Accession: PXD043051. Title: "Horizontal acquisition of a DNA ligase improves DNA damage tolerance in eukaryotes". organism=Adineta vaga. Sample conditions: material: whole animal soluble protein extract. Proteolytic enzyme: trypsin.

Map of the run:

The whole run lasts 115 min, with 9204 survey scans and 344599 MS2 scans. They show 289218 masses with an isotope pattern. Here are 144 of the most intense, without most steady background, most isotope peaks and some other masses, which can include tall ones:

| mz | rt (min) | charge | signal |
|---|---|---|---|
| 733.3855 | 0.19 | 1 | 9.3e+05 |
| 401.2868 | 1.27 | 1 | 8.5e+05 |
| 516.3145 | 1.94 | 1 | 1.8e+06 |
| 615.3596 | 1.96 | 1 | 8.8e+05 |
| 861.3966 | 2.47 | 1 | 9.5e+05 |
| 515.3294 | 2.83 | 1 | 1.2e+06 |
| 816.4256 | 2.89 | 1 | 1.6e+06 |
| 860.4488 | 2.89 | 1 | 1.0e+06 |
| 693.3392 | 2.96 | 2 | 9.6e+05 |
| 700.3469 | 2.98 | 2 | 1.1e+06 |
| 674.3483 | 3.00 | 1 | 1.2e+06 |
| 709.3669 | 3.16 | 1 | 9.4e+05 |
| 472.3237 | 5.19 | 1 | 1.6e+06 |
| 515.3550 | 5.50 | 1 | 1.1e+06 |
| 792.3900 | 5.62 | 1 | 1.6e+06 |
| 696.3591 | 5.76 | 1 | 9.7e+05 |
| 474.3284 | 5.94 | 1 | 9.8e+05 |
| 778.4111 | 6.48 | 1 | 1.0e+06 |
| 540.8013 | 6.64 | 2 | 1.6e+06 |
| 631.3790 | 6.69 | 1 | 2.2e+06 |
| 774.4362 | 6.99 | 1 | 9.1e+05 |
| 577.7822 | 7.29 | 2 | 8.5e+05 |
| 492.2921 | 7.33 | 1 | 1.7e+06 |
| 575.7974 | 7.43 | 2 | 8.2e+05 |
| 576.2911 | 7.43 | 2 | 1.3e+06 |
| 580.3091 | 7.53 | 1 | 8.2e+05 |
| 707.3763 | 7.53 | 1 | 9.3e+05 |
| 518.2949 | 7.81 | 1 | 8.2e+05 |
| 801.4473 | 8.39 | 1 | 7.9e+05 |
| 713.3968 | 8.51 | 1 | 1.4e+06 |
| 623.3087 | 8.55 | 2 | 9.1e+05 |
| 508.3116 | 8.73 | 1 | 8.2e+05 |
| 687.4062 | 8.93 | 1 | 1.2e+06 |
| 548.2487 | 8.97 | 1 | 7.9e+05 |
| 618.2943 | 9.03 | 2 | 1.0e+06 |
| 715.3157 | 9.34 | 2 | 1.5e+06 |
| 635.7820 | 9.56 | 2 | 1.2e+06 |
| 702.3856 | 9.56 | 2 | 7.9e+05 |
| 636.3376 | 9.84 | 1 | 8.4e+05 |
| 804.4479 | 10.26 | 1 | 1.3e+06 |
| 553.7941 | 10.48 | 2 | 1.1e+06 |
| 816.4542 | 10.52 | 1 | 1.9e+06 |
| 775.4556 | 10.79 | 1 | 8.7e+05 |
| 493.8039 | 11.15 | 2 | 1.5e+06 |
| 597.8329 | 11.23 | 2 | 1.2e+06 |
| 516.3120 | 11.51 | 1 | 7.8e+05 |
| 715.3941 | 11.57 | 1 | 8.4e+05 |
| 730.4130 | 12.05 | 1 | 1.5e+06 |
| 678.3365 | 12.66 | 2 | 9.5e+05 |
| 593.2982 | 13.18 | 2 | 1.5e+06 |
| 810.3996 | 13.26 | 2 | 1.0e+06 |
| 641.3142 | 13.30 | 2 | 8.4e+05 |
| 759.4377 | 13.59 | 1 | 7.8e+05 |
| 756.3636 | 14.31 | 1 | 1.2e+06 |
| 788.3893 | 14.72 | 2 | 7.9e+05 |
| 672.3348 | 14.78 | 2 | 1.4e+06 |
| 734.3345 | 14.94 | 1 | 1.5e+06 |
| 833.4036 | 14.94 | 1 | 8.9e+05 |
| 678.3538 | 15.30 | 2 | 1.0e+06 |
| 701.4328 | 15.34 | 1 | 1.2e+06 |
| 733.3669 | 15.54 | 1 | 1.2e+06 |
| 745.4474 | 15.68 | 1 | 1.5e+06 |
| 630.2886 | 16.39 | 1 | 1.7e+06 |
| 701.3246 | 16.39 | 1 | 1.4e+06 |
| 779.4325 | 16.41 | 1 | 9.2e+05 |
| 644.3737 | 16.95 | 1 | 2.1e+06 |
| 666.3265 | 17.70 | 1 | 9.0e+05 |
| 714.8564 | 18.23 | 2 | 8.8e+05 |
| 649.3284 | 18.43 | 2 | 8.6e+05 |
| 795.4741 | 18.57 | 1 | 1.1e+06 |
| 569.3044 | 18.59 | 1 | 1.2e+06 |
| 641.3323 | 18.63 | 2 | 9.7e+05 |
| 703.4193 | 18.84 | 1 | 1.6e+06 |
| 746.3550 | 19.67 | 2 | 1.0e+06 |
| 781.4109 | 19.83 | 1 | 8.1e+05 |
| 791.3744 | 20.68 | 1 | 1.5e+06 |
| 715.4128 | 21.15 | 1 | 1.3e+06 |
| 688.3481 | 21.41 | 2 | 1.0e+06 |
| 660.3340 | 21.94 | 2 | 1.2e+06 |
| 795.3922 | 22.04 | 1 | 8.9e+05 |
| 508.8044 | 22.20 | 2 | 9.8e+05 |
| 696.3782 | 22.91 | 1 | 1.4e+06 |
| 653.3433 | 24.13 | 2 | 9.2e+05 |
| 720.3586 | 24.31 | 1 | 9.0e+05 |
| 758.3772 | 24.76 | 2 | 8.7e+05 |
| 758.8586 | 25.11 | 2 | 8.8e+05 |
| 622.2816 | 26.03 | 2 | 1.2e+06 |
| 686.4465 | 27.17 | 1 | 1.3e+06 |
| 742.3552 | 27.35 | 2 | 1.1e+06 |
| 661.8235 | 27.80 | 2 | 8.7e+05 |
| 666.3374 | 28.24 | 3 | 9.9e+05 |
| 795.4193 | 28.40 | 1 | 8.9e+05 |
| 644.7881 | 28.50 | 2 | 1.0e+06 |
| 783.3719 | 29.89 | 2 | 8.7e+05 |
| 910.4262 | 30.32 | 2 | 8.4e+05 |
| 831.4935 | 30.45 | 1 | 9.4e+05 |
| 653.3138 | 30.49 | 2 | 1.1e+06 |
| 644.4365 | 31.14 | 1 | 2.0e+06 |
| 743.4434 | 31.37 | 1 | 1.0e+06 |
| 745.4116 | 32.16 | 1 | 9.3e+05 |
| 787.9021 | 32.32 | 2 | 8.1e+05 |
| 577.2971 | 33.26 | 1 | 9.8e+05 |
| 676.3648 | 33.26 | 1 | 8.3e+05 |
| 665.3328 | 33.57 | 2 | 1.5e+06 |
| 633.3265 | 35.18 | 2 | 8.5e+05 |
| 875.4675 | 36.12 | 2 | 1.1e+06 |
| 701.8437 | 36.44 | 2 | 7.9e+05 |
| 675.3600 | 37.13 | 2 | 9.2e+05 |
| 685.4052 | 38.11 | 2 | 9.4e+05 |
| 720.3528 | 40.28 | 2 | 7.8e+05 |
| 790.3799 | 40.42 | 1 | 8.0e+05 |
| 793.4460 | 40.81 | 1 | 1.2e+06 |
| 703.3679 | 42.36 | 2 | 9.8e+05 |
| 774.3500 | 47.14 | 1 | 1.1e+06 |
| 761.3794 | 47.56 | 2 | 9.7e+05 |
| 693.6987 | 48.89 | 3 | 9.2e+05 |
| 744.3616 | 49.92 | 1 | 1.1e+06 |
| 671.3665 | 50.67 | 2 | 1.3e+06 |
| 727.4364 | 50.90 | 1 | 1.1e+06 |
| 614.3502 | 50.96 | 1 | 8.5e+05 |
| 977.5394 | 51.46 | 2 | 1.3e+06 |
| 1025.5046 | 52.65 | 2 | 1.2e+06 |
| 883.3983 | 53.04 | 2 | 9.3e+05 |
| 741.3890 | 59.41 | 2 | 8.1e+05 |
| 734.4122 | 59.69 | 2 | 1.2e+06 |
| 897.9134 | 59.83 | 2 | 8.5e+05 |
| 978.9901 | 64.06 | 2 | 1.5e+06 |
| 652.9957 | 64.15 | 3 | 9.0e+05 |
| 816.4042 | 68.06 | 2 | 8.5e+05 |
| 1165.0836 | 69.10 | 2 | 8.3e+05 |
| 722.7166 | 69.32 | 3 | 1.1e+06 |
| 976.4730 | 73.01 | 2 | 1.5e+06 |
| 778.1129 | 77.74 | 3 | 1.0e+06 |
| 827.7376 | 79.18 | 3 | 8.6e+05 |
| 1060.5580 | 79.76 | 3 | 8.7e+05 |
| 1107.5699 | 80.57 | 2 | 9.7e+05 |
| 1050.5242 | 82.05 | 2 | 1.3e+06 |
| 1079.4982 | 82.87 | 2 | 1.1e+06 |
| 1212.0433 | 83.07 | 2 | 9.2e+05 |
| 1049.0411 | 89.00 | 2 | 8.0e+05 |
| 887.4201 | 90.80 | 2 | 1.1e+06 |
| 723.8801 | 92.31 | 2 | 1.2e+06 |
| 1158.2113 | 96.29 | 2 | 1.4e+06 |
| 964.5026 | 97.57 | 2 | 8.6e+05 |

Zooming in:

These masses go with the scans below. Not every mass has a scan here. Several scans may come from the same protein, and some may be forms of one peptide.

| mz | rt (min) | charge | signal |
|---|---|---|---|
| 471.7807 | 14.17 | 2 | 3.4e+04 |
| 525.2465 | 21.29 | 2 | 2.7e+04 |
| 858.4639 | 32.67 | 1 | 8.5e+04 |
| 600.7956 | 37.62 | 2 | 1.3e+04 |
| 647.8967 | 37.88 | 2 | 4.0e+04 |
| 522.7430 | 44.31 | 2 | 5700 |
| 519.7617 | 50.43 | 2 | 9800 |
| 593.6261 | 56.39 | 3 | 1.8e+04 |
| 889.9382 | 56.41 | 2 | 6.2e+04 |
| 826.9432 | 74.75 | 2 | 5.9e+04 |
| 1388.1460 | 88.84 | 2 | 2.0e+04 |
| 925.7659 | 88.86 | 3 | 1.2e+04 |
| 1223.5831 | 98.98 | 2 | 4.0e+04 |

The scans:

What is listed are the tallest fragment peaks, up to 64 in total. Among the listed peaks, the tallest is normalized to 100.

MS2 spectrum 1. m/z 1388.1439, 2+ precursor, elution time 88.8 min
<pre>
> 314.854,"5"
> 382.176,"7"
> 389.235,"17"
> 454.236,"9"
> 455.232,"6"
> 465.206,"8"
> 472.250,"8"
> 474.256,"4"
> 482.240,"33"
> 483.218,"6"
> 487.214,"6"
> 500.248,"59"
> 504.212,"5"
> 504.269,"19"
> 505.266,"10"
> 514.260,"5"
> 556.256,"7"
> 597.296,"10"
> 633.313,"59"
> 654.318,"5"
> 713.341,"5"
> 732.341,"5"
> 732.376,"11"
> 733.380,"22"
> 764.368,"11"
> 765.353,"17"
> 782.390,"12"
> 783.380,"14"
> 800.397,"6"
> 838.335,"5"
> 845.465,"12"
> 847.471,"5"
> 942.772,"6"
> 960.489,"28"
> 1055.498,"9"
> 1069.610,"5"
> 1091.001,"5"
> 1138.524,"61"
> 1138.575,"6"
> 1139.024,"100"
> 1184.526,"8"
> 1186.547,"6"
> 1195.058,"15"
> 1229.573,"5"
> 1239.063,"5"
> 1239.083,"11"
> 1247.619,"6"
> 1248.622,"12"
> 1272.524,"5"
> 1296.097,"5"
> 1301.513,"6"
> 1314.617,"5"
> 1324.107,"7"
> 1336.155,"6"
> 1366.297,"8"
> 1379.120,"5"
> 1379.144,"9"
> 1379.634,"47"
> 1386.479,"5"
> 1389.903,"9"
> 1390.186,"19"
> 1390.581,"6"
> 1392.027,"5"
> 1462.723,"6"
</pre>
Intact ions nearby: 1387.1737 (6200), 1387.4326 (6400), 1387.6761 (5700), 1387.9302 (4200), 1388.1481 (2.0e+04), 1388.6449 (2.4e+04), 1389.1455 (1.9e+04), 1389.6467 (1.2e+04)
Best match: GAGNSLPNAC[+57.0215]LEENTTWDLVEDLEK, near certain, 99%
Annotated peaks:
<pre>
> 314.854,"5" = ?
> 382.176,"7" = ?
> 389.235,"17" = y3
> 454.236,"9" = ?
> 455.232,"6" = ?
> 465.206,"8" = ?
> 472.250,"8" = a6
> 474.256,"4" = ?
> 482.240,"33" = b6-H2O
> 483.218,"6" = b6-NH3
> 487.214,"6" = ?
> 500.248,"59" = b6
> 504.212,"5" = TTWD internal
> 504.269,"19" = y4
> 505.266,"10" = ?
> 514.260,"5" = ?
> 556.256,"7" = PNAC[+57.0215]L internal
> 597.296,"10" = b7
> 633.313,"59" = y5
> 654.318,"5" = ?
> 713.341,"5" = ?
> 732.341,"5" = ?
> 732.376,"11" = y6
> 733.380,"22" = ?
> 764.368,"11" = b9-H2O
> 765.353,"17" = b9-NH3
> 782.390,"12" = b9
> 783.380,"14" = ?
> 800.397,"6" = ?
> 838.335,"5" = ?
> 845.465,"12" = y7
> 847.471,"5" = ?
> 942.772,"6" = ?
> 960.489,"28" = y8
> 1055.498,"9" = b11
> 1069.610,"5" = ?
> 1091.001,"5" = ?
> 1138.524,"61" = y19^2
> 1138.575,"6" = ?
> 1139.024,"100" = y19^2+i
> 1184.526,"8" = b12
> 1186.547,"6" = y20-NH3^2
> 1195.058,"15" = y20^2
> 1229.573,"5" = y21-H2O^2
> 1239.063,"5" = ?
> 1239.083,"11" = ?
> 1247.619,"6" = y10
> 1248.622,"12" = ?
> 1272.524,"5" = ?
> 1296.097,"5" = ?
> 1301.513,"6" = ?
> 1314.617,"5" = ?
> 1324.107,"7" = y23^2
> 1336.155,"6" = ?
> 1366.297,"8" = ?
> 1379.120,"5" = ?
> 1379.144,"9" = precursor-H2O^2
> 1379.634,"47" = precursor-NH3^2
> 1386.479,"5" = ?
> 1389.903,"9" = ?
> 1390.186,"19" = ?
> 1390.581,"6" = ?
> 1392.027,"5" = ?
> 1462.723,"6" = y12
</pre>

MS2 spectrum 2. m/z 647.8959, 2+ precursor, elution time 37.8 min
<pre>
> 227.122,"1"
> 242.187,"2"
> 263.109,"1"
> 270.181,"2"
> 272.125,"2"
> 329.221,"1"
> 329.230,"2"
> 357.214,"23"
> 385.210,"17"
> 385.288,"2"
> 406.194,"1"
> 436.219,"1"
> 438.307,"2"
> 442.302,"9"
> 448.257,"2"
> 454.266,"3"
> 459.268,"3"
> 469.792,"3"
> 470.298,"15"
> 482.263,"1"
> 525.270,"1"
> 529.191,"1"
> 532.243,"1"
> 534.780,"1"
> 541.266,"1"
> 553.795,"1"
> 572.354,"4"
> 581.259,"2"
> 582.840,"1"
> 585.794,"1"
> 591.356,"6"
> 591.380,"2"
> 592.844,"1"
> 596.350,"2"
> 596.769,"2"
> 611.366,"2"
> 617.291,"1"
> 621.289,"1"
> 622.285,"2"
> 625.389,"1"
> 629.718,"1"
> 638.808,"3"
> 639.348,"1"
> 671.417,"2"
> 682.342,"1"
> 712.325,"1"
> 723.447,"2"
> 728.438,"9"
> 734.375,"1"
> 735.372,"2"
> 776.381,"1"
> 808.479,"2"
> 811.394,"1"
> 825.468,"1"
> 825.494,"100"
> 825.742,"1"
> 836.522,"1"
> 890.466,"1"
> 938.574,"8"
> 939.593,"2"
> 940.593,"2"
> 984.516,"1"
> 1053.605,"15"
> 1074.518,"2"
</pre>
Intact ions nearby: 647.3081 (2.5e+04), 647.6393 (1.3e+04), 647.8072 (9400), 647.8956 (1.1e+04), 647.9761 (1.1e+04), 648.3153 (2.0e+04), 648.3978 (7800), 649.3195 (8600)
Best match: IKDIPGVIVQGR, near certain, 99%
Annotated peaks:
<pre>
> 227.122,"1" = ?
> 242.187,"2" = b2
> 263.109,"1" = ?
> 270.181,"2" = GVI internal
> 272.125,"2" = ?
> 329.221,"1" = a3
> 329.230,"2" = ?
> 357.214,"23" = b3
> 385.210,"17" = ?
> 385.288,"2" = ?
> 406.194,"1" = ?
> 436.219,"1" = ?
> 438.307,"2" = ?
> 442.302,"9" = a4
> 448.257,"2" = ?
> 454.266,"3" = KDIP internal
> 459.268,"3" = y4
> 469.792,"3" = y9^2
> 470.298,"15" = b4
> 482.263,"1" = ?
> 525.270,"1" = ?
> 529.191,"1" = ?
> 532.243,"1" = ?
> 534.780,"1" = ?
> 541.266,"1" = ?
> 553.795,"1" = ?
> 572.354,"4" = y5
> 581.259,"2" = ?
> 582.840,"1" = y11-NH3^2
> 585.794,"1" = ?
> 591.356,"6" = y11^2
> 591.380,"2" = ?
> 592.844,"1" = ?
> 596.350,"2" = ?
> 596.769,"2" = ?
> 611.366,"2" = ?
> 617.291,"1" = ?
> 621.289,"1" = ?
> 622.285,"2" = ?
> 625.389,"1" = ?
> 629.718,"1" = ?
> 638.808,"3" = ?
> 639.348,"1" = ?
> 671.417,"2" = y6
> 682.342,"1" = ?
> 712.325,"1" = ?
> 723.447,"2" = b7
> 728.438,"9" = y7
> 734.375,"1" = ?
> 735.372,"2" = ?
> 776.381,"1" = ?
> 808.479,"2" = y8-NH3
> 811.394,"1" = ?
> 825.468,"1" = ?
> 825.494,"100" = y8
> 825.742,"1" = ?
> 836.522,"1" = b8
> 890.466,"1" = ?
> 938.574,"8" = y9
> 939.593,"2" = ?
> 940.593,"2" = ?
> 984.516,"1" = ?
> 1053.605,"15" = y10
> 1074.518,"2" = ?
</pre>

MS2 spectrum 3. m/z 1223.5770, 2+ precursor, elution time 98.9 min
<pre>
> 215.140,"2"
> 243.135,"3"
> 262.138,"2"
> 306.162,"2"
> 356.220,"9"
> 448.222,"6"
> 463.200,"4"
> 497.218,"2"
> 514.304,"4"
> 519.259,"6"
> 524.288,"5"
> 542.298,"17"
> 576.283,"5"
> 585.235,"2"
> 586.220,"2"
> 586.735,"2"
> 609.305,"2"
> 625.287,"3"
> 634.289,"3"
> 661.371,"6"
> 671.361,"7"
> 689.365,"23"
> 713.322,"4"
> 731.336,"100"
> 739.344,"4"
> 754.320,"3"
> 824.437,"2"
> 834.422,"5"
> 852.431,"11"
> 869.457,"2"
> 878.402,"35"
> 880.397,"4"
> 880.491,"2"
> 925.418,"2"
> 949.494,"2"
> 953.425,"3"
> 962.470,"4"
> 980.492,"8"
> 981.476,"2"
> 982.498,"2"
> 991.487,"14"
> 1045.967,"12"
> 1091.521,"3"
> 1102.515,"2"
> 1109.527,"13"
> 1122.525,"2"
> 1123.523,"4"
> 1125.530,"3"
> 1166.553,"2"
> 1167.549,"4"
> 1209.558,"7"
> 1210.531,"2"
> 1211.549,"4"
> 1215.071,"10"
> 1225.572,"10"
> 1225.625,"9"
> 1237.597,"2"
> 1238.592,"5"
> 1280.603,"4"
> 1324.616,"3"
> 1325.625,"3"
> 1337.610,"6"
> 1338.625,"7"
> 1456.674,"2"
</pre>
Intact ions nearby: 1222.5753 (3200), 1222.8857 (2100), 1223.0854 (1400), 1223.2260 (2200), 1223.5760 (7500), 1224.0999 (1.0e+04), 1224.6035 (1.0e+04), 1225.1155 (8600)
Best match: ELLWFYQEGASMIFPDAWDK, near certain, 99%
Annotated peaks:
<pre>
> 215.140,"2" = a2
> 243.135,"3" = b2
> 262.138,"2" = y2
> 306.162,"2" = ?
> 356.220,"9" = b3
> 448.222,"6" = y3
> 463.200,"4" = ?
> 497.218,"2" = WFY internal
> 514.304,"4" = a4
> 519.259,"6" = y4
> 524.288,"5" = b4-H2O
> 542.298,"17" = b4
> 576.283,"5" = ?
> 585.235,"2" = PDAWD internal
> 586.220,"2" = ?
> 586.735,"2" = ?
> 609.305,"2" = ?
> 625.287,"3" = ?
> 634.289,"3" = y5
> 661.371,"6" = a5
> 671.361,"7" = b5-H2O
> 689.365,"23" = b5
> 713.322,"4" = y6-H2O
> 731.336,"100" = y6
> 739.344,"4" = ?
> 754.320,"3" = ?
> 824.437,"2" = a6
> 834.422,"5" = b6-H2O
> 852.431,"11" = b6
> 869.457,"2" = ?
> 878.402,"35" = y7
> 880.397,"4" = ?
> 880.491,"2" = ?
> 925.418,"2" = ?
> 949.494,"2" = ?
> 953.425,"3" = ?
> 962.470,"4" = b7-H2O
> 980.492,"8" = b7
> 981.476,"2" = ?
> 982.498,"2" = ?
> 991.487,"14" = y8
> 1045.967,"12" = y17^2
> 1091.521,"3" = b8-H2O
> 1102.515,"2" = y18^2
> 1109.527,"13" = b8
> 1122.525,"2" = y9
> 1123.523,"4" = ?
> 1125.530,"3" = ?
> 1166.553,"2" = b9
> 1167.549,"4" = ?
> 1209.558,"7" = y10
> 1210.531,"2" = ?
> 1211.549,"4" = ?
> 1215.071,"10" = precursor-NH3^2
> 1225.572,"10" = ?
> 1225.625,"9" = ?
> 1237.597,"2" = b10
> 1238.592,"5" = ?
> 1280.603,"4" = y11
> 1324.616,"3" = b11
> 1325.625,"3" = b11+i
> 1337.610,"6" = y12
> 1338.625,"7" = y12+i
> 1456.674,"2" = ?
</pre>

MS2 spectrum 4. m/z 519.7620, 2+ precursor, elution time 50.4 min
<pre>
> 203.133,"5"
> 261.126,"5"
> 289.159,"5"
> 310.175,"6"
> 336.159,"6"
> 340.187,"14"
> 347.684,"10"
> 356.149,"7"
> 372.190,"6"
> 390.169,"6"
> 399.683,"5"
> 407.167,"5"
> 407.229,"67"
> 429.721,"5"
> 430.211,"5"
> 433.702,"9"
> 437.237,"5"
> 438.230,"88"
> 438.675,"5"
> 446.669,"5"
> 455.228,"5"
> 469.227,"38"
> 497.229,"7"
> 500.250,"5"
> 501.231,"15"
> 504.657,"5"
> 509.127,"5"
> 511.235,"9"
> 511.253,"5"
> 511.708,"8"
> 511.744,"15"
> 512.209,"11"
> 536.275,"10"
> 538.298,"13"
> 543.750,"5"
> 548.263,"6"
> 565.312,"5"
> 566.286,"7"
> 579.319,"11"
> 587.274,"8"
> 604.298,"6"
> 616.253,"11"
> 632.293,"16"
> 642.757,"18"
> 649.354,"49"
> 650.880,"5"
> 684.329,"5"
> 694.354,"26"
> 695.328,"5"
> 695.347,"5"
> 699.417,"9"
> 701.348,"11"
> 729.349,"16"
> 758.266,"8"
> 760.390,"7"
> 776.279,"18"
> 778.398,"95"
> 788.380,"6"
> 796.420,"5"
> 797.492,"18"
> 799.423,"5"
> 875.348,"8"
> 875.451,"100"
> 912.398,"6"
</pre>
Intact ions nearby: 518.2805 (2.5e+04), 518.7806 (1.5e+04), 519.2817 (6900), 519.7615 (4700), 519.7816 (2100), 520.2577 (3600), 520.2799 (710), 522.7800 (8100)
Best match: YPEIEPYK, near certain, 99%
Annotated peaks:
<pre>
> 203.133,"5" = ?
> 261.126,"5" = b2
> 289.159,"5" = ?
> 310.175,"6" = y2
> 336.159,"6" = ?
> 340.187,"14" = PEI internal
> 347.684,"10" = ?
> 356.149,"7" = ?
> 372.190,"6" = ?
> 390.169,"6" = b3
> 399.683,"5" = ?
> 407.167,"5" = ?
> 407.229,"67" = y3
> 429.721,"5" = y7-NH3^2
> 430.211,"5" = ?
> 433.702,"9" = ?
> 437.237,"5" = ?
> 438.230,"88" = y7^2
> 438.675,"5" = ?
> 446.669,"5" = ?
> 455.228,"5" = ?
> 469.227,"38" = PEIE internal
> 497.229,"7" = ?
> 500.250,"5" = ?
> 501.231,"15" = ?
> 504.657,"5" = ?
> 509.127,"5" = ?
> 511.235,"9" = ?
> 511.253,"5" = precursor-NH3^2
> 511.708,"8" = ?
> 511.744,"15" = ?
> 512.209,"11" = ?
> 536.275,"10" = y4
> 538.298,"13" = ?
> 543.750,"5" = ?
> 548.263,"6" = ?
> 565.312,"5" = ?
> 566.286,"7" = PEIEP internal
> 579.319,"11" = ?
> 587.274,"8" = ?
> 604.298,"6" = a5
> 616.253,"11" = ?
> 632.293,"16" = b5
> 642.757,"18" = ?
> 649.354,"49" = y5
> 650.880,"5" = ?
> 684.329,"5" = ?
> 694.354,"26" = ?
> 695.328,"5" = ?
> 695.347,"5" = ?
> 699.417,"9" = ?
> 701.348,"11" = a6
> 729.349,"16" = b6
> 758.266,"8" = ?
> 760.390,"7" = y6-H2O
> 776.279,"18" = ?
> 778.398,"95" = y6
> 788.380,"6" = ?
> 796.420,"5" = ?
> 797.492,"18" = ?
> 799.423,"5" = ?
> 875.348,"8" = ?
> 875.451,"100" = y7
> 912.398,"6" = ?
</pre>

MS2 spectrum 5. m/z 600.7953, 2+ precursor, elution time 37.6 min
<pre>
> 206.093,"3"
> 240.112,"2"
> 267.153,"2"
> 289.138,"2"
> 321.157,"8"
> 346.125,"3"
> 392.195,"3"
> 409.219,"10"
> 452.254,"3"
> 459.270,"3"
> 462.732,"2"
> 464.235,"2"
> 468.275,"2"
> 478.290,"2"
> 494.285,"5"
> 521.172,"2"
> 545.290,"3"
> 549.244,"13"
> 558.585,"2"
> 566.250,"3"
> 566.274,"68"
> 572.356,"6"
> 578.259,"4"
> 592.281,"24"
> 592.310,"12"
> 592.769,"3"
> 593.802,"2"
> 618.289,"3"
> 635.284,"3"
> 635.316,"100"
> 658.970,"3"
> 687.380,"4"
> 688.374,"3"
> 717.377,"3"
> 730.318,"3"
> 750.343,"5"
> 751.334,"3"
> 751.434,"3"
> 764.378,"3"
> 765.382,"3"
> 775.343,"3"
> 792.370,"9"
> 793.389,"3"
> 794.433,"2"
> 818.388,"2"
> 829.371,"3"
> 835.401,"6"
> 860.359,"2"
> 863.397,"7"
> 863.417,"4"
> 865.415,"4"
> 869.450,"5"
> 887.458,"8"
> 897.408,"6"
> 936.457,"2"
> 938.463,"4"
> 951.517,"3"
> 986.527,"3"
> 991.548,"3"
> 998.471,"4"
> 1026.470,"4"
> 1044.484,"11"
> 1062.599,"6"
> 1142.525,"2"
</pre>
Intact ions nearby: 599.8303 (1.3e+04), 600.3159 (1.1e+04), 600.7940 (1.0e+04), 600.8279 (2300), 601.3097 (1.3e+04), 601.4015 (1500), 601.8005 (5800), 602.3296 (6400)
Best match: RFFDPEAYR, near certain, 99%
Annotated peaks:
<pre>
> 206.093,"3" = ?
> 240.112,"2" = ?
> 267.153,"2" = ?
> 289.138,"2" = ?
> 321.157,"8" = y2-NH3
> 346.125,"3" = ?
> 392.195,"3" = y3-NH3
> 409.219,"10" = y3
> 452.254,"3" = ?
> 459.270,"3" = ?
> 462.732,"2" = ?
> 464.235,"2" = ?
> 468.275,"2" = ?
> 478.290,"2" = ?
> 494.285,"5" = ?
> 521.172,"2" = ?
> 545.290,"3" = ?
> 549.244,"13" = b4-NH3
> 558.585,"2" = ?
> 566.250,"3" = ?
> 566.274,"68" = b4
> 572.356,"6" = ?
> 578.259,"4" = ?
> 592.281,"24" = precursor-NH3^2
> 592.310,"12" = ?
> 592.769,"3" = ?
> 593.802,"2" = ?
> 618.289,"3" = y5-NH3
> 635.284,"3" = ?
> 635.316,"100" = y5
> 658.970,"3" = ?
> 687.380,"4" = ?
> 688.374,"3" = ?
> 717.377,"3" = ?
> 730.318,"3" = ?
> 750.343,"5" = y6
> 751.334,"3" = ?
> 751.434,"3" = ?
> 764.378,"3" = a6
> 765.382,"3" = ?
> 775.343,"3" = b6-NH3
> 792.370,"9" = b6
> 793.389,"3" = ?
> 794.433,"2" = ?
> 818.388,"2" = ?
> 829.371,"3" = ?
> 835.401,"6" = ?
> 860.359,"2" = ?
> 863.397,"7" = b7
> 863.417,"4" = ?
> 865.415,"4" = ?
> 869.450,"5" = ?
> 887.458,"8" = ?
> 897.408,"6" = y7
> 936.457,"2" = ?
> 938.463,"4" = ?
> 951.517,"3" = ?
> 986.527,"3" = ?
> 991.548,"3" = ?
> 998.471,"4" = a8
> 1026.470,"4" = b8
> 1044.484,"11" = y8
> 1062.599,"6" = ?
> 1142.525,"2" = ?
</pre>

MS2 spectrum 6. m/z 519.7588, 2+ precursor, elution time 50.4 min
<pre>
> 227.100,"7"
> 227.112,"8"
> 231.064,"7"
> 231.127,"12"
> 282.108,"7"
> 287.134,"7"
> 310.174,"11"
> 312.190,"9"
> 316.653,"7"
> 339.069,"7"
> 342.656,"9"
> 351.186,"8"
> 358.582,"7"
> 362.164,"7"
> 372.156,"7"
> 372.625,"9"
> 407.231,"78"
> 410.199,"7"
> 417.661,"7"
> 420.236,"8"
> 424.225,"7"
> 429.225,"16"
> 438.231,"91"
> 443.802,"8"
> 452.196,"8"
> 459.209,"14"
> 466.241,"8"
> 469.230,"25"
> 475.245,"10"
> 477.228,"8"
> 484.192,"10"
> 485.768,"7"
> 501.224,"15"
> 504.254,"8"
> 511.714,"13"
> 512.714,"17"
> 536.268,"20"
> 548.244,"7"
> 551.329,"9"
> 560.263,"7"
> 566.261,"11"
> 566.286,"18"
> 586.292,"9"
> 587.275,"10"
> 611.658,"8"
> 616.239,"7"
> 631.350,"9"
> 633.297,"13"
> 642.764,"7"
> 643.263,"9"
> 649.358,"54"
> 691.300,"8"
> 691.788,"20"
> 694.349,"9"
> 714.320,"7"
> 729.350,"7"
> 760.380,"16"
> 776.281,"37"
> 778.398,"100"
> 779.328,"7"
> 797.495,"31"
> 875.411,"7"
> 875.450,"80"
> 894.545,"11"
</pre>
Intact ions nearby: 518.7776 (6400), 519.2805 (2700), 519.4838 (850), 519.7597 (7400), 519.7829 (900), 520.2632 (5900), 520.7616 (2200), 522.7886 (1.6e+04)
The same precursor as scan 4 and at about the same time. Shared peaks include that scan's b6, y2, y3, y4, y5, y6, y7 and y7^2.
Best match: YPEIEPYK, near certain, 99%
Annotated peaks:
<pre>
> 227.100,"7" = ?
> 227.112,"8" = ?
> 231.064,"7" = ?
> 231.127,"12" = ?
> 282.108,"7" = ?
> 287.134,"7" = ?
> 310.174,"11" = y2
> 312.190,"9" = ?
> 316.653,"7" = ?
> 339.069,"7" = ?
> 342.656,"9" = ?
> 351.186,"8" = ?
> 358.582,"7" = ?
> 362.164,"7" = a3
> 372.156,"7" = b3-H2O
> 372.625,"9" = ?
> 407.231,"78" = y3
> 410.199,"7" = ?
> 417.661,"7" = ?
> 420.236,"8" = ?
> 424.225,"7" = ?
> 429.225,"16" = y7-H2O^2
> 438.231,"91" = y7^2
> 443.802,"8" = ?
> 452.196,"8" = ?
> 459.209,"14" = ?
> 466.241,"8" = ?
> 469.230,"25" = PEIE internal
> 475.245,"10" = ?
> 477.228,"8" = ?
> 484.192,"10" = ?
> 485.768,"7" = ?
> 501.224,"15" = ?
> 504.254,"8" = ?
> 511.714,"13" = ?
> 512.714,"17" = ?
> 536.268,"20" = y4
> 548.244,"7" = ?
> 551.329,"9" = ?
> 560.263,"7" = ?
> 566.261,"11" = ?
> 566.286,"18" = PEIEP internal
> 586.292,"9" = ?
> 587.275,"10" = ?
> 611.658,"8" = ?
> 616.239,"7" = ?
> 631.350,"9" = y5-H2O
> 633.297,"13" = ?
> 642.764,"7" = ?
> 643.263,"9" = ?
> 649.358,"54" = y5
> 691.300,"8" = ?
> 691.788,"20" = ?
> 694.349,"9" = ?
> 714.320,"7" = ?
> 729.350,"7" = b6
> 760.380,"16" = y6-H2O
> 776.281,"37" = ?
> 778.398,"100" = y6
> 779.328,"7" = ?
> 797.495,"31" = ?
> 875.411,"7" = ?
> 875.450,"80" = y7
> 894.545,"11" = ?
</pre>

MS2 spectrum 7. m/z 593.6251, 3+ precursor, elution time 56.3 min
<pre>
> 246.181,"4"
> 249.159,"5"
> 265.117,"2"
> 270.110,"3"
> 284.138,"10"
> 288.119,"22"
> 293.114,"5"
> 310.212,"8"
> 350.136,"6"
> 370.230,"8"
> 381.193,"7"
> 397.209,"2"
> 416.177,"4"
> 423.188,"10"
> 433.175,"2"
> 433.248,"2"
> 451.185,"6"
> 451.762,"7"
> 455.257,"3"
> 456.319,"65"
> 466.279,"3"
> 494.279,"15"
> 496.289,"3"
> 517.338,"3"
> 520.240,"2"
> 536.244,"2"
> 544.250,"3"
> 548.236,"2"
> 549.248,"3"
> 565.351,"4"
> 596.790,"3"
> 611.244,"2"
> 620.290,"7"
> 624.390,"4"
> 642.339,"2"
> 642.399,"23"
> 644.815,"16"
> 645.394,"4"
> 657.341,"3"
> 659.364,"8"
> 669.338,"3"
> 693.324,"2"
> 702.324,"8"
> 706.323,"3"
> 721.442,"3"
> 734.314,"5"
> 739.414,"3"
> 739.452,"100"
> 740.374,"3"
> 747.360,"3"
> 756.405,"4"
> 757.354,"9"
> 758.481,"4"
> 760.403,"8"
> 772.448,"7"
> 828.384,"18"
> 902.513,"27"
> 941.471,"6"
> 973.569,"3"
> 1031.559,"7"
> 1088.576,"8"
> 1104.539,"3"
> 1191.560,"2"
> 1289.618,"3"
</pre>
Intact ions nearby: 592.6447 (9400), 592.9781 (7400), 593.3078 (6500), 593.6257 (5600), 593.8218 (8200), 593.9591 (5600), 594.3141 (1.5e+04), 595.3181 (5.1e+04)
Best match: LYVDPSYIAHATDDAK, near certain, 99%
Annotated peaks:
<pre>
> 246.181,"4" = ?
> 249.159,"5" = a2
> 265.117,"2" = ?
> 270.110,"3" = ?
> 284.138,"10" = ?
> 288.119,"22" = ?
> 293.114,"5" = ?
> 310.212,"8" = ?
> 350.136,"6" = ?
> 370.230,"8" = ?
> 381.193,"7" = ?
> 397.209,"2" = ?
> 416.177,"4" = ?
> 423.188,"10" = ?
> 433.175,"2" = ?
> 433.248,"2" = ?
> 451.185,"6" = ?
> 451.762,"7" = ?
> 455.257,"3" = ?
> 456.319,"65" = ?
> 466.279,"3" = ?
> 494.279,"15" = ?
> 496.289,"3" = ?
> 517.338,"3" = ?
> 520.240,"2" = ?
> 536.244,"2" = ?
> 544.250,"3" = y10-NH3^2
> 548.236,"2" = ?
> 549.248,"3" = y5
> 565.351,"4" = ?
> 596.790,"3" = ?
> 611.244,"2" = ?
> 620.290,"7" = y6
> 624.390,"4" = ?
> 642.339,"2" = ?
> 642.399,"23" = ?
> 644.815,"16" = y12^2
> 645.394,"4" = ?
> 657.341,"3" = b12-H2O^2
> 659.364,"8" = ?
> 669.338,"3" = ?
> 693.324,"2" = y13-H2O^2
> 702.324,"8" = y13^2
> 706.323,"3" = ?
> 721.442,"3" = ?
> 734.314,"5" = ?
> 739.414,"3" = ?
> 739.452,"100" = ?
> 740.374,"3" = ?
> 747.360,"3" = ?
> 756.405,"4" = ?
> 757.354,"9" = y7
> 758.481,"4" = ?
> 760.403,"8" = ?
> 772.448,"7" = ?
> 828.384,"18" = y8
> 902.513,"27" = ?
> 941.471,"6" = y9
> 973.569,"3" = ?
> 1031.559,"7" = ?
> 1088.576,"8" = ?
> 1104.539,"3" = y10
> 1191.560,"2" = y11
> 1289.618,"3" = ?
</pre>

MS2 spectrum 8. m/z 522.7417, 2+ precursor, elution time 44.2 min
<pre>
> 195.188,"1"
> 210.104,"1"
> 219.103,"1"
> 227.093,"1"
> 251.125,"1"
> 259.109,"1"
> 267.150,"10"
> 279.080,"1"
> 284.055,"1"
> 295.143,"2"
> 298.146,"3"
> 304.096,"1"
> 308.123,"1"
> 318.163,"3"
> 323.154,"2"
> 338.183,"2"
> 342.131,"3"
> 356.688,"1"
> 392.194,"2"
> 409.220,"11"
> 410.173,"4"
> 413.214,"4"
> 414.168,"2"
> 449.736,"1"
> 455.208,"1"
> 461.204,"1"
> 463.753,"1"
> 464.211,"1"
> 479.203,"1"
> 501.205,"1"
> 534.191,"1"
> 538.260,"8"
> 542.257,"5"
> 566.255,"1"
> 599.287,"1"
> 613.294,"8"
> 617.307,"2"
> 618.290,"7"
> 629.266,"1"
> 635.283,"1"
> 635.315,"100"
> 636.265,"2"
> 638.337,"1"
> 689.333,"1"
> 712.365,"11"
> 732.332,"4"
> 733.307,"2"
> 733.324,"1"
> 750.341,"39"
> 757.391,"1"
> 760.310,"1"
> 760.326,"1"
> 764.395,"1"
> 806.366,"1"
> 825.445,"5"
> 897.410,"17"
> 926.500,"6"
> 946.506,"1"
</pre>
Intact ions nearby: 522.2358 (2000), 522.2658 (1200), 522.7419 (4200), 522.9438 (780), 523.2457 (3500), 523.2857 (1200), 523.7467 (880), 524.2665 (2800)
Compared with scan 5, the neutral mass is about 156.11 Da lighter. Recurring here: that scan's y3, y5, y6 and y7. Shifted by that mass: scan 5's b4 to 410.173 (b3 here), b6 to 636.265 (b5 here).
Best match: FFDPEAYR, near certain, 99%
Annotated peaks:
<pre>
> 195.188,"1" = ?
> 210.104,"1" = ?
> 219.103,"1" = ?
> 227.093,"1" = ?
> 251.125,"1" = ?
> 259.109,"1" = ?
> 267.150,"10" = a2
> 279.080,"1" = ?
> 284.055,"1" = ?
> 295.143,"2" = b2
> 298.146,"3" = ?
> 304.096,"1" = ?
> 308.123,"1" = ?
> 318.163,"3" = y5^2
> 323.154,"2" = ?
> 338.183,"2" = y2
> 342.131,"3" = DPE internal
> 356.688,"1" = ?
> 392.194,"2" = y3-NH3
> 409.220,"11" = y3
> 410.173,"4" = b3
> 413.214,"4" = ?
> 414.168,"2" = ?
> 449.736,"1" = ?
> 455.208,"1" = ?
> 461.204,"1" = PEAY internal
> 463.753,"1" = ?
> 464.211,"1" = ?
> 479.203,"1" = ?
> 501.205,"1" = ?
> 534.191,"1" = ?
> 538.260,"8" = y4
> 542.257,"5" = ?
> 566.255,"1" = ?
> 599.287,"1" = ?
> 613.294,"8" = ?
> 617.307,"2" = y5-H2O
> 618.290,"7" = y5-NH3
> 629.266,"1" = ?
> 635.283,"1" = ?
> 635.315,"100" = y5
> 636.265,"2" = b5
> 638.337,"1" = ?
> 689.333,"1" = ?
> 712.365,"11" = ?
> 732.332,"4" = y6-H2O
> 733.307,"2" = y6-NH3
> 733.324,"1" = ?
> 750.341,"39" = y6
> 757.391,"1" = ?
> 760.310,"1" = ?
> 760.326,"1" = ?
> 764.395,"1" = ?
> 806.366,"1" = ?
> 825.445,"5" = ?
> 897.410,"17" = y7
> 926.500,"6" = ?
> 946.506,"1" = ?
</pre>

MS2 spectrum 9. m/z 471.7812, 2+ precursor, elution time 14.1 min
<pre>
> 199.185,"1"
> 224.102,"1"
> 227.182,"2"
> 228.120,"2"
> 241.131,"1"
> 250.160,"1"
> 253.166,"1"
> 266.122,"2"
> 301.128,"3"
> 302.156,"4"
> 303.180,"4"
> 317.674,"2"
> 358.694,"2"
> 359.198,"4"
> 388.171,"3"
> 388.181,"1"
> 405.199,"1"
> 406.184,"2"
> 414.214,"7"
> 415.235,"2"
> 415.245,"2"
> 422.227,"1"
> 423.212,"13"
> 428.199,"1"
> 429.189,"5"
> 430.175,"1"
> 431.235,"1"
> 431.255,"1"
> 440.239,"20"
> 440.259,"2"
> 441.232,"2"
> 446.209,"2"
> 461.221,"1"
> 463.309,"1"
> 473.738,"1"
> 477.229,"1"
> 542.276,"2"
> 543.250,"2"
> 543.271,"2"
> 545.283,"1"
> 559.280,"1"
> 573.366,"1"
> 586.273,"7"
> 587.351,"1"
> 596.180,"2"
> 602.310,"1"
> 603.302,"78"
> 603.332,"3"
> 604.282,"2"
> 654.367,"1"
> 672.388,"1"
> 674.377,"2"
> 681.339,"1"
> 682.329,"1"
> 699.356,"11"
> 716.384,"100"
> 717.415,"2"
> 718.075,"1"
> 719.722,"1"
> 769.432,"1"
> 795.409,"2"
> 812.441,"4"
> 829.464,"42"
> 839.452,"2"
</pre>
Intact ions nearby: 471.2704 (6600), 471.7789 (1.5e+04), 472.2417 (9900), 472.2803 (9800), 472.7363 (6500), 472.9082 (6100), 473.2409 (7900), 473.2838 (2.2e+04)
Best match: ILIYHQR, long shot, 30%; or ILLYHQR, long shot, 30%; or IILYHQR, long shot, 30%
Annotated peaks (first sequence):
<pre>
> 199.185,"1" = ?
> 224.102,"1" = ?
> 227.182,"2" = ?
> 228.120,"2" = ?
> 241.131,"1" = ?
> 250.160,"1" = ?
> 253.166,"1" = ?
> 266.122,"2" = ?
> 301.128,"3" = YH internal
> 302.156,"4" = y4^2
> 303.180,"4" = y2
> 317.674,"2" = ?
> 358.694,"2" = y5^2
> 359.198,"4" = ?
> 388.171,"3" = ?
> 388.181,"1" = ?
> 405.199,"1" = ?
> 406.184,"2" = ?
> 414.214,"7" = IYH internal
> 415.235,"2" = y6^2
> 415.245,"2" = ?
> 422.227,"1" = y3-H2O
> 423.212,"13" = y3-NH3
> 428.199,"1" = ?
> 429.189,"5" = YHQ internal
> 430.175,"1" = ?
> 431.235,"1" = ?
> 431.255,"1" = ?
> 440.239,"20" = y3
> 440.259,"2" = ?
> 441.232,"2" = ?
> 446.209,"2" = ?
> 461.221,"1" = ?
> 463.309,"1" = ?
> 473.738,"1" = ?
> 477.229,"1" = ?
> 542.276,"2" = IYHQ internal
> 543.250,"2" = ?
> 543.271,"2" = ?
> 545.283,"1" = ?
> 559.280,"1" = ?
> 573.366,"1" = ?
> 586.273,"7" = y4-NH3
> 587.351,"1" = ?
> 596.180,"2" = ?
> 602.310,"1" = ?
> 603.302,"78" = y4
> 603.332,"3" = ?
> 604.282,"2" = ?
> 654.367,"1" = ?
> 672.388,"1" = ?
> 674.377,"2" = ?
> 681.339,"1" = ?
> 682.329,"1" = ?
> 699.356,"11" = y5-NH3
> 716.384,"100" = y5
> 717.415,"2" = ?
> 718.075,"1" = ?
> 719.722,"1" = ?
> 769.432,"1" = ?
> 795.409,"2" = ?
> 812.441,"4" = y6-NH3
> 829.464,"42" = y6
> 839.452,"2" = ?
</pre>

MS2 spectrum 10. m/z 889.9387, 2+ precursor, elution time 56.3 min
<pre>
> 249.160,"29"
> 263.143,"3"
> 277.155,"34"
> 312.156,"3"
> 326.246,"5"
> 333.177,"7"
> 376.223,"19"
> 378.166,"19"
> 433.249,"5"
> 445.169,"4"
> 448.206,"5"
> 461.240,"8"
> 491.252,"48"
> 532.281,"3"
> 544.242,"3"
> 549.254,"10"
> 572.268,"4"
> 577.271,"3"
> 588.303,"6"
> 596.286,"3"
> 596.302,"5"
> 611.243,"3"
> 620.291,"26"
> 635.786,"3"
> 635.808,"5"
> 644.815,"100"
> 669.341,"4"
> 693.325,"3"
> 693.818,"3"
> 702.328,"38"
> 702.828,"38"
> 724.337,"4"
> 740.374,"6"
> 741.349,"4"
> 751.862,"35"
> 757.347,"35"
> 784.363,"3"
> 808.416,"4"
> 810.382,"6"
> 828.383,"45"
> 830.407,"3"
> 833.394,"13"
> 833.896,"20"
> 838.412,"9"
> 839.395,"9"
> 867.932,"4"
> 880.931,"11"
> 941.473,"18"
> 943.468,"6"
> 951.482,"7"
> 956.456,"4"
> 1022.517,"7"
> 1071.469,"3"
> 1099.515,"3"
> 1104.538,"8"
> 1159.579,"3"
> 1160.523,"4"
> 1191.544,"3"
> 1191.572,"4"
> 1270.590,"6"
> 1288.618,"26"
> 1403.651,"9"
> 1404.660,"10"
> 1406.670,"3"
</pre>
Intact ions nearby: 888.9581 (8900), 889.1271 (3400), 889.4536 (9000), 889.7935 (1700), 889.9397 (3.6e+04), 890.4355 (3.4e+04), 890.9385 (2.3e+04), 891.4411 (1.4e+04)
The same neutral mass as scan 7, in a different charge state and at about the same time. Shared peaks include scan 7's y6, y7, y8, y9, y10, y11, y12^2 and y13^2.
Best match: LYVDPSYIAHATDDAK, near certain, 99%
Annotated peaks:
<pre>
> 249.160,"29" = a2
> 263.143,"3" = ?
> 277.155,"34" = b2
> 312.156,"3" = VDP internal
> 326.246,"5" = ?
> 333.177,"7" = y3
> 376.223,"19" = b3
> 378.166,"19" = YVD internal
> 433.249,"5" = ?
> 445.169,"4" = ?
> 448.206,"5" = y4
> 461.240,"8" = PSYI internal
> 491.252,"48" = b4
> 532.281,"3" = PSYIA internal
> 544.242,"3" = ?
> 549.254,"10" = y5
> 572.268,"4" = ?
> 577.271,"3" = ?
> 588.303,"6" = b5
> 596.286,"3" = y11^2
> 596.302,"5" = ?
> 611.243,"3" = ?
> 620.291,"26" = y6
> 635.786,"3" = ?
> 635.808,"5" = y12-H2O^2
> 644.815,"100" = y12^2
> 669.341,"4" = PSYIAH internal
> 693.325,"3" = y13-H2O^2
> 693.818,"3" = y13-NH3^2
> 702.328,"38" = y13^2
> 702.828,"38" = y13^2+i
> 724.337,"4" = ?
> 740.374,"6" = ?
> 741.349,"4" = ?
> 751.862,"35" = y14^2
> 757.347,"35" = y7
> 784.363,"3" = ?
> 808.416,"4" = ?
> 810.382,"6" = y8-H2O
> 828.383,"45" = y8
> 830.407,"3" = ?
> 833.394,"13" = y15^2
> 833.896,"20" = y15^2+i
> 838.412,"9" = b7
> 839.395,"9" = ?
> 867.932,"4" = ?
> 880.931,"11" = precursor-H2O^2
> 941.473,"18" = y9
> 943.468,"6" = ?
> 951.482,"7" = b8
> 956.456,"4" = ?
> 1022.517,"7" = b9
> 1071.469,"3" = ?
> 1099.515,"3" = ?
> 1104.538,"8" = y10
> 1159.579,"3" = b10
> 1160.523,"4" = ?
> 1191.544,"3" = ?
> 1191.572,"4" = y11
> 1270.590,"6" = ?
> 1288.618,"26" = y12
> 1403.651,"9" = y13
> 1404.660,"10" = y13+i
> 1406.670,"3" = ?
</pre>

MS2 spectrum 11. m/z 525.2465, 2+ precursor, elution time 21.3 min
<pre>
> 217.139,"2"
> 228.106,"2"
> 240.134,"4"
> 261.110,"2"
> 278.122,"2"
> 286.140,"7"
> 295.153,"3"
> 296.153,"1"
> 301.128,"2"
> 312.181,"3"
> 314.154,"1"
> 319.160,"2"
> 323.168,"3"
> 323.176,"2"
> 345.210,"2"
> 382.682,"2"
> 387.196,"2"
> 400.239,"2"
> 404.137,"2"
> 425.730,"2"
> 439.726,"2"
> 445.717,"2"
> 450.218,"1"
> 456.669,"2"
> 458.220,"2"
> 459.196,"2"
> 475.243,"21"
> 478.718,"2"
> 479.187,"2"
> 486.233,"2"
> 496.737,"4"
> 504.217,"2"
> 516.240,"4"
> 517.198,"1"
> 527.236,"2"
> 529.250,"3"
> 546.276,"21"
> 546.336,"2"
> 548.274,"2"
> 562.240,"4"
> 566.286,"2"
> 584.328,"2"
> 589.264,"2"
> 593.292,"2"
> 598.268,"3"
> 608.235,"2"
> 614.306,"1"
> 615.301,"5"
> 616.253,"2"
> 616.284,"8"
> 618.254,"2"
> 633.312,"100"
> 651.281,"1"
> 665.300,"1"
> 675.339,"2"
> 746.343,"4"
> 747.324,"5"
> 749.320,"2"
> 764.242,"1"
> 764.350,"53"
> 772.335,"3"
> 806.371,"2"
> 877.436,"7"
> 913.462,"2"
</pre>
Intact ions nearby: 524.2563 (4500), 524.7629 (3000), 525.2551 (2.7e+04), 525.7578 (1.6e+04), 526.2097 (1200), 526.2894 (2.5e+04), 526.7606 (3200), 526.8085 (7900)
Best match: GDLMSAYHR, near certain, 99%
Annotated peaks:
<pre>
> 217.139,"2" = ?
> 228.106,"2" = ?
> 240.134,"4" = ?
> 261.110,"2" = ?
> 278.122,"2" = ?
> 286.140,"7" = b3
> 295.153,"3" = y2-NH3
> 296.153,"1" = ?
> 301.128,"2" = ?
> 312.181,"3" = y2
> 314.154,"1" = ?
> 319.160,"2" = ?
> 323.168,"3" = ?
> 323.176,"2" = ?
> 345.210,"2" = ?
> 382.682,"2" = y6^2
> 387.196,"2" = ?
> 400.239,"2" = ?
> 404.137,"2" = ?
> 425.730,"2" = ?
> 439.726,"2" = ?
> 445.717,"2" = ?
> 450.218,"1" = ?
> 456.669,"2" = ?
> 458.220,"2" = y3-NH3
> 459.196,"2" = ?
> 475.243,"21" = y3
> 478.718,"2" = ?
> 479.187,"2" = ?
> 486.233,"2" = ?
> 496.737,"4" = y8^2
> 504.217,"2" = b5
> 516.240,"4" = precursor-H2O^2
> 517.198,"1" = ?
> 527.236,"2" = ?
> 529.250,"3" = y4-NH3
> 546.276,"21" = y4
> 546.336,"2" = ?
> 548.274,"2" = ?
> 562.240,"4" = ?
> 566.286,"2" = ?
> 584.328,"2" = ?
> 589.264,"2" = ?
> 593.292,"2" = ?
> 598.268,"3" = ?
> 608.235,"2" = ?
> 614.306,"1" = ?
> 615.301,"5" = y5-H2O
> 616.253,"2" = ?
> 616.284,"8" = y5-NH3
> 618.254,"2" = ?
> 633.312,"100" = y5
> 651.281,"1" = ?
> 665.300,"1" = ?
> 675.339,"2" = ?
> 746.343,"4" = y6-H2O
> 747.324,"5" = y6-NH3
> 749.320,"2" = ?
> 764.242,"1" = ?
> 764.350,"53" = y6
> 772.335,"3" = ?
> 806.371,"2" = ?
> 877.436,"7" = y7
> 913.462,"2" = ?
</pre>

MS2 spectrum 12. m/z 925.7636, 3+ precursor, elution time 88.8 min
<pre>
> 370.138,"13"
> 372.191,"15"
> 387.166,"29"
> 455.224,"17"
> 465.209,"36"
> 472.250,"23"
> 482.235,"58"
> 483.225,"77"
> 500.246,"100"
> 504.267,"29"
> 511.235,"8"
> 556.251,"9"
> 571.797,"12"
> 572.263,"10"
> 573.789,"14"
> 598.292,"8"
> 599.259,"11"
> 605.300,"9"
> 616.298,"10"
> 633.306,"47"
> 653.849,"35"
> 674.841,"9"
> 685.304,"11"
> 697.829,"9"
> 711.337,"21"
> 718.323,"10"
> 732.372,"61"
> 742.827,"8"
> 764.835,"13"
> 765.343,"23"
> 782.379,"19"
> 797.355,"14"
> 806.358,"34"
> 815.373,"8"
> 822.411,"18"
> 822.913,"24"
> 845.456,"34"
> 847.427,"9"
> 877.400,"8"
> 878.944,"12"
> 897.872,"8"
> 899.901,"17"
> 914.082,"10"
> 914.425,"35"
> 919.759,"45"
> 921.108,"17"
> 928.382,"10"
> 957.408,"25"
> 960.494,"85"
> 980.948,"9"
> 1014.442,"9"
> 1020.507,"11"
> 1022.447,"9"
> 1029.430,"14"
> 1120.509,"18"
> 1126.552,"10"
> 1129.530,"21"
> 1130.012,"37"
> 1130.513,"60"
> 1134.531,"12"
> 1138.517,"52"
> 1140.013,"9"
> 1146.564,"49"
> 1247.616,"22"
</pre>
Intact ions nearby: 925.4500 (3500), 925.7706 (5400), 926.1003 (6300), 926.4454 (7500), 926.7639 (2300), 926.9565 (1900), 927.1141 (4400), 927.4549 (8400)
The same neutral mass as scan 1, in a different charge state and at about the same time. The peaks in common include scan 1's b9, y4, y5, y6, y7, y8, y10 and y19^2.
Best match: GAGNSLPNAC[+57.0215]LEENTTWDLVEDLEK, near certain, 99%
Annotated peaks:
<pre>
> 370.138,"13" = b5-NH3
> 372.191,"15" = GNSL internal
> 387.166,"29" = b5
> 455.224,"17" = ?
> 465.209,"36" = ?
> 472.250,"23" = a6
> 482.235,"58" = b6-H2O
> 483.225,"77" = b6-NH3
> 500.246,"100" = b6
> 504.267,"29" = y4
> 511.235,"8" = ?
> 556.251,"9" = PNAC[+57.0215]L internal
> 571.797,"12" = ?
> 572.263,"10" = ?
> 573.789,"14" = y9^2
> 598.292,"8" = ?
> 599.259,"11" = ?
> 605.300,"9" = ?
> 616.298,"10" = ?
> 633.306,"47" = y5
> 653.849,"35" = ?
> 674.841,"9" = y11^2
> 685.304,"11" = ?
> 697.829,"9" = ?
> 711.337,"21" = b8
> 718.323,"10" = ?
> 732.372,"61" = y6
> 742.827,"8" = ?
> 764.835,"13" = ?
> 765.343,"23" = b9-NH3
> 782.379,"19" = b9
> 797.355,"14" = ?
> 806.358,"34" = ?
> 815.373,"8" = ?
> 822.411,"18" = ?
> 822.913,"24" = ?
> 845.456,"34" = y7
> 847.427,"9" = ?
> 877.400,"8" = ?
> 878.944,"12" = ?
> 897.872,"8" = ?
> 899.901,"17" = ?
> 914.082,"10" = ?
> 914.425,"35" = ?
> 919.759,"45" = precursor-H2O^3
> 921.108,"17" = ?
> 928.382,"10" = ?
> 957.408,"25" = ?
> 960.494,"85" = y8
> 980.948,"9" = ?
> 1014.442,"9" = ?
> 1020.507,"11" = ?
> 1022.447,"9" = ?
> 1029.430,"14" = ?
> 1120.509,"18" = ?
> 1126.552,"10" = ?
> 1129.530,"21" = y9-NH3
> 1130.012,"37" = y19-NH3^2
> 1130.513,"60" = y19-NH3^2+i
> 1134.531,"12" = ?
> 1138.517,"52" = y19^2
> 1140.013,"9" = ?
> 1146.564,"49" = y9
> 1247.616,"22" = y10
</pre>

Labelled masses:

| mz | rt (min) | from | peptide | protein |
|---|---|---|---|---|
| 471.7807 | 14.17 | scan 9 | ILIYHQR (I or L uncertain) | Proline iminopeptidase (A0A815IVT0) |
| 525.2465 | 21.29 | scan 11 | GDLMSAYHR | a variant or close relative of Proline iminopeptidase (A0A815IVT0) |
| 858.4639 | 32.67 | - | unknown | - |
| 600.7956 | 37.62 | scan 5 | RFFDPEAYR | a variant or close relative of Proline iminopeptidase (A0A815IVT0) |
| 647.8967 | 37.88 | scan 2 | IKDIPGVIVQGR | a variant or close relative of Proline iminopeptidase (A0A815IVT0) |
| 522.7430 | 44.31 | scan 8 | FFDPEAYR | a variant or close relative of Proline iminopeptidase (A0A815IVT0) |
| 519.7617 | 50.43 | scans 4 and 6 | YPEIEPYK | Proline iminopeptidase (A0A815IVT0) |
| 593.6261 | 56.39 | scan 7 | LYVDPSYIAHATDDAK | a variant or close relative of Proline iminopeptidase (A0A815IVT0) |
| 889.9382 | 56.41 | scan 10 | LYVDPSYIAHATDDAK | a variant or close relative of Proline iminopeptidase (A0A815IVT0) |
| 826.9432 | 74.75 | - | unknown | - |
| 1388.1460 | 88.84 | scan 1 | GAGNSLPNAC[+57.0215]LEENTTWDLVEDLEK | Proline iminopeptidase (A0A815IVT0) |
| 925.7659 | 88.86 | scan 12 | GAGNSLPNAC[+57.0215]LEENTTWDLVEDLEK | Proline iminopeptidase (A0A815IVT0) |
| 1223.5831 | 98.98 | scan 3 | ELLWFYQEGASMIFPDAWDK | a variant or close relative of Proline iminopeptidase (A0A815IVT0) |

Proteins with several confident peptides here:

- Scans 1, 2, 3, 4, 5, 6, 7, 8, 9, 10, 11 and 12: 9 peptides of Proline iminopeptidase (EDS130_LOCUS34629, A0A815IVT0, Adineta ricciae) or of its close relatives.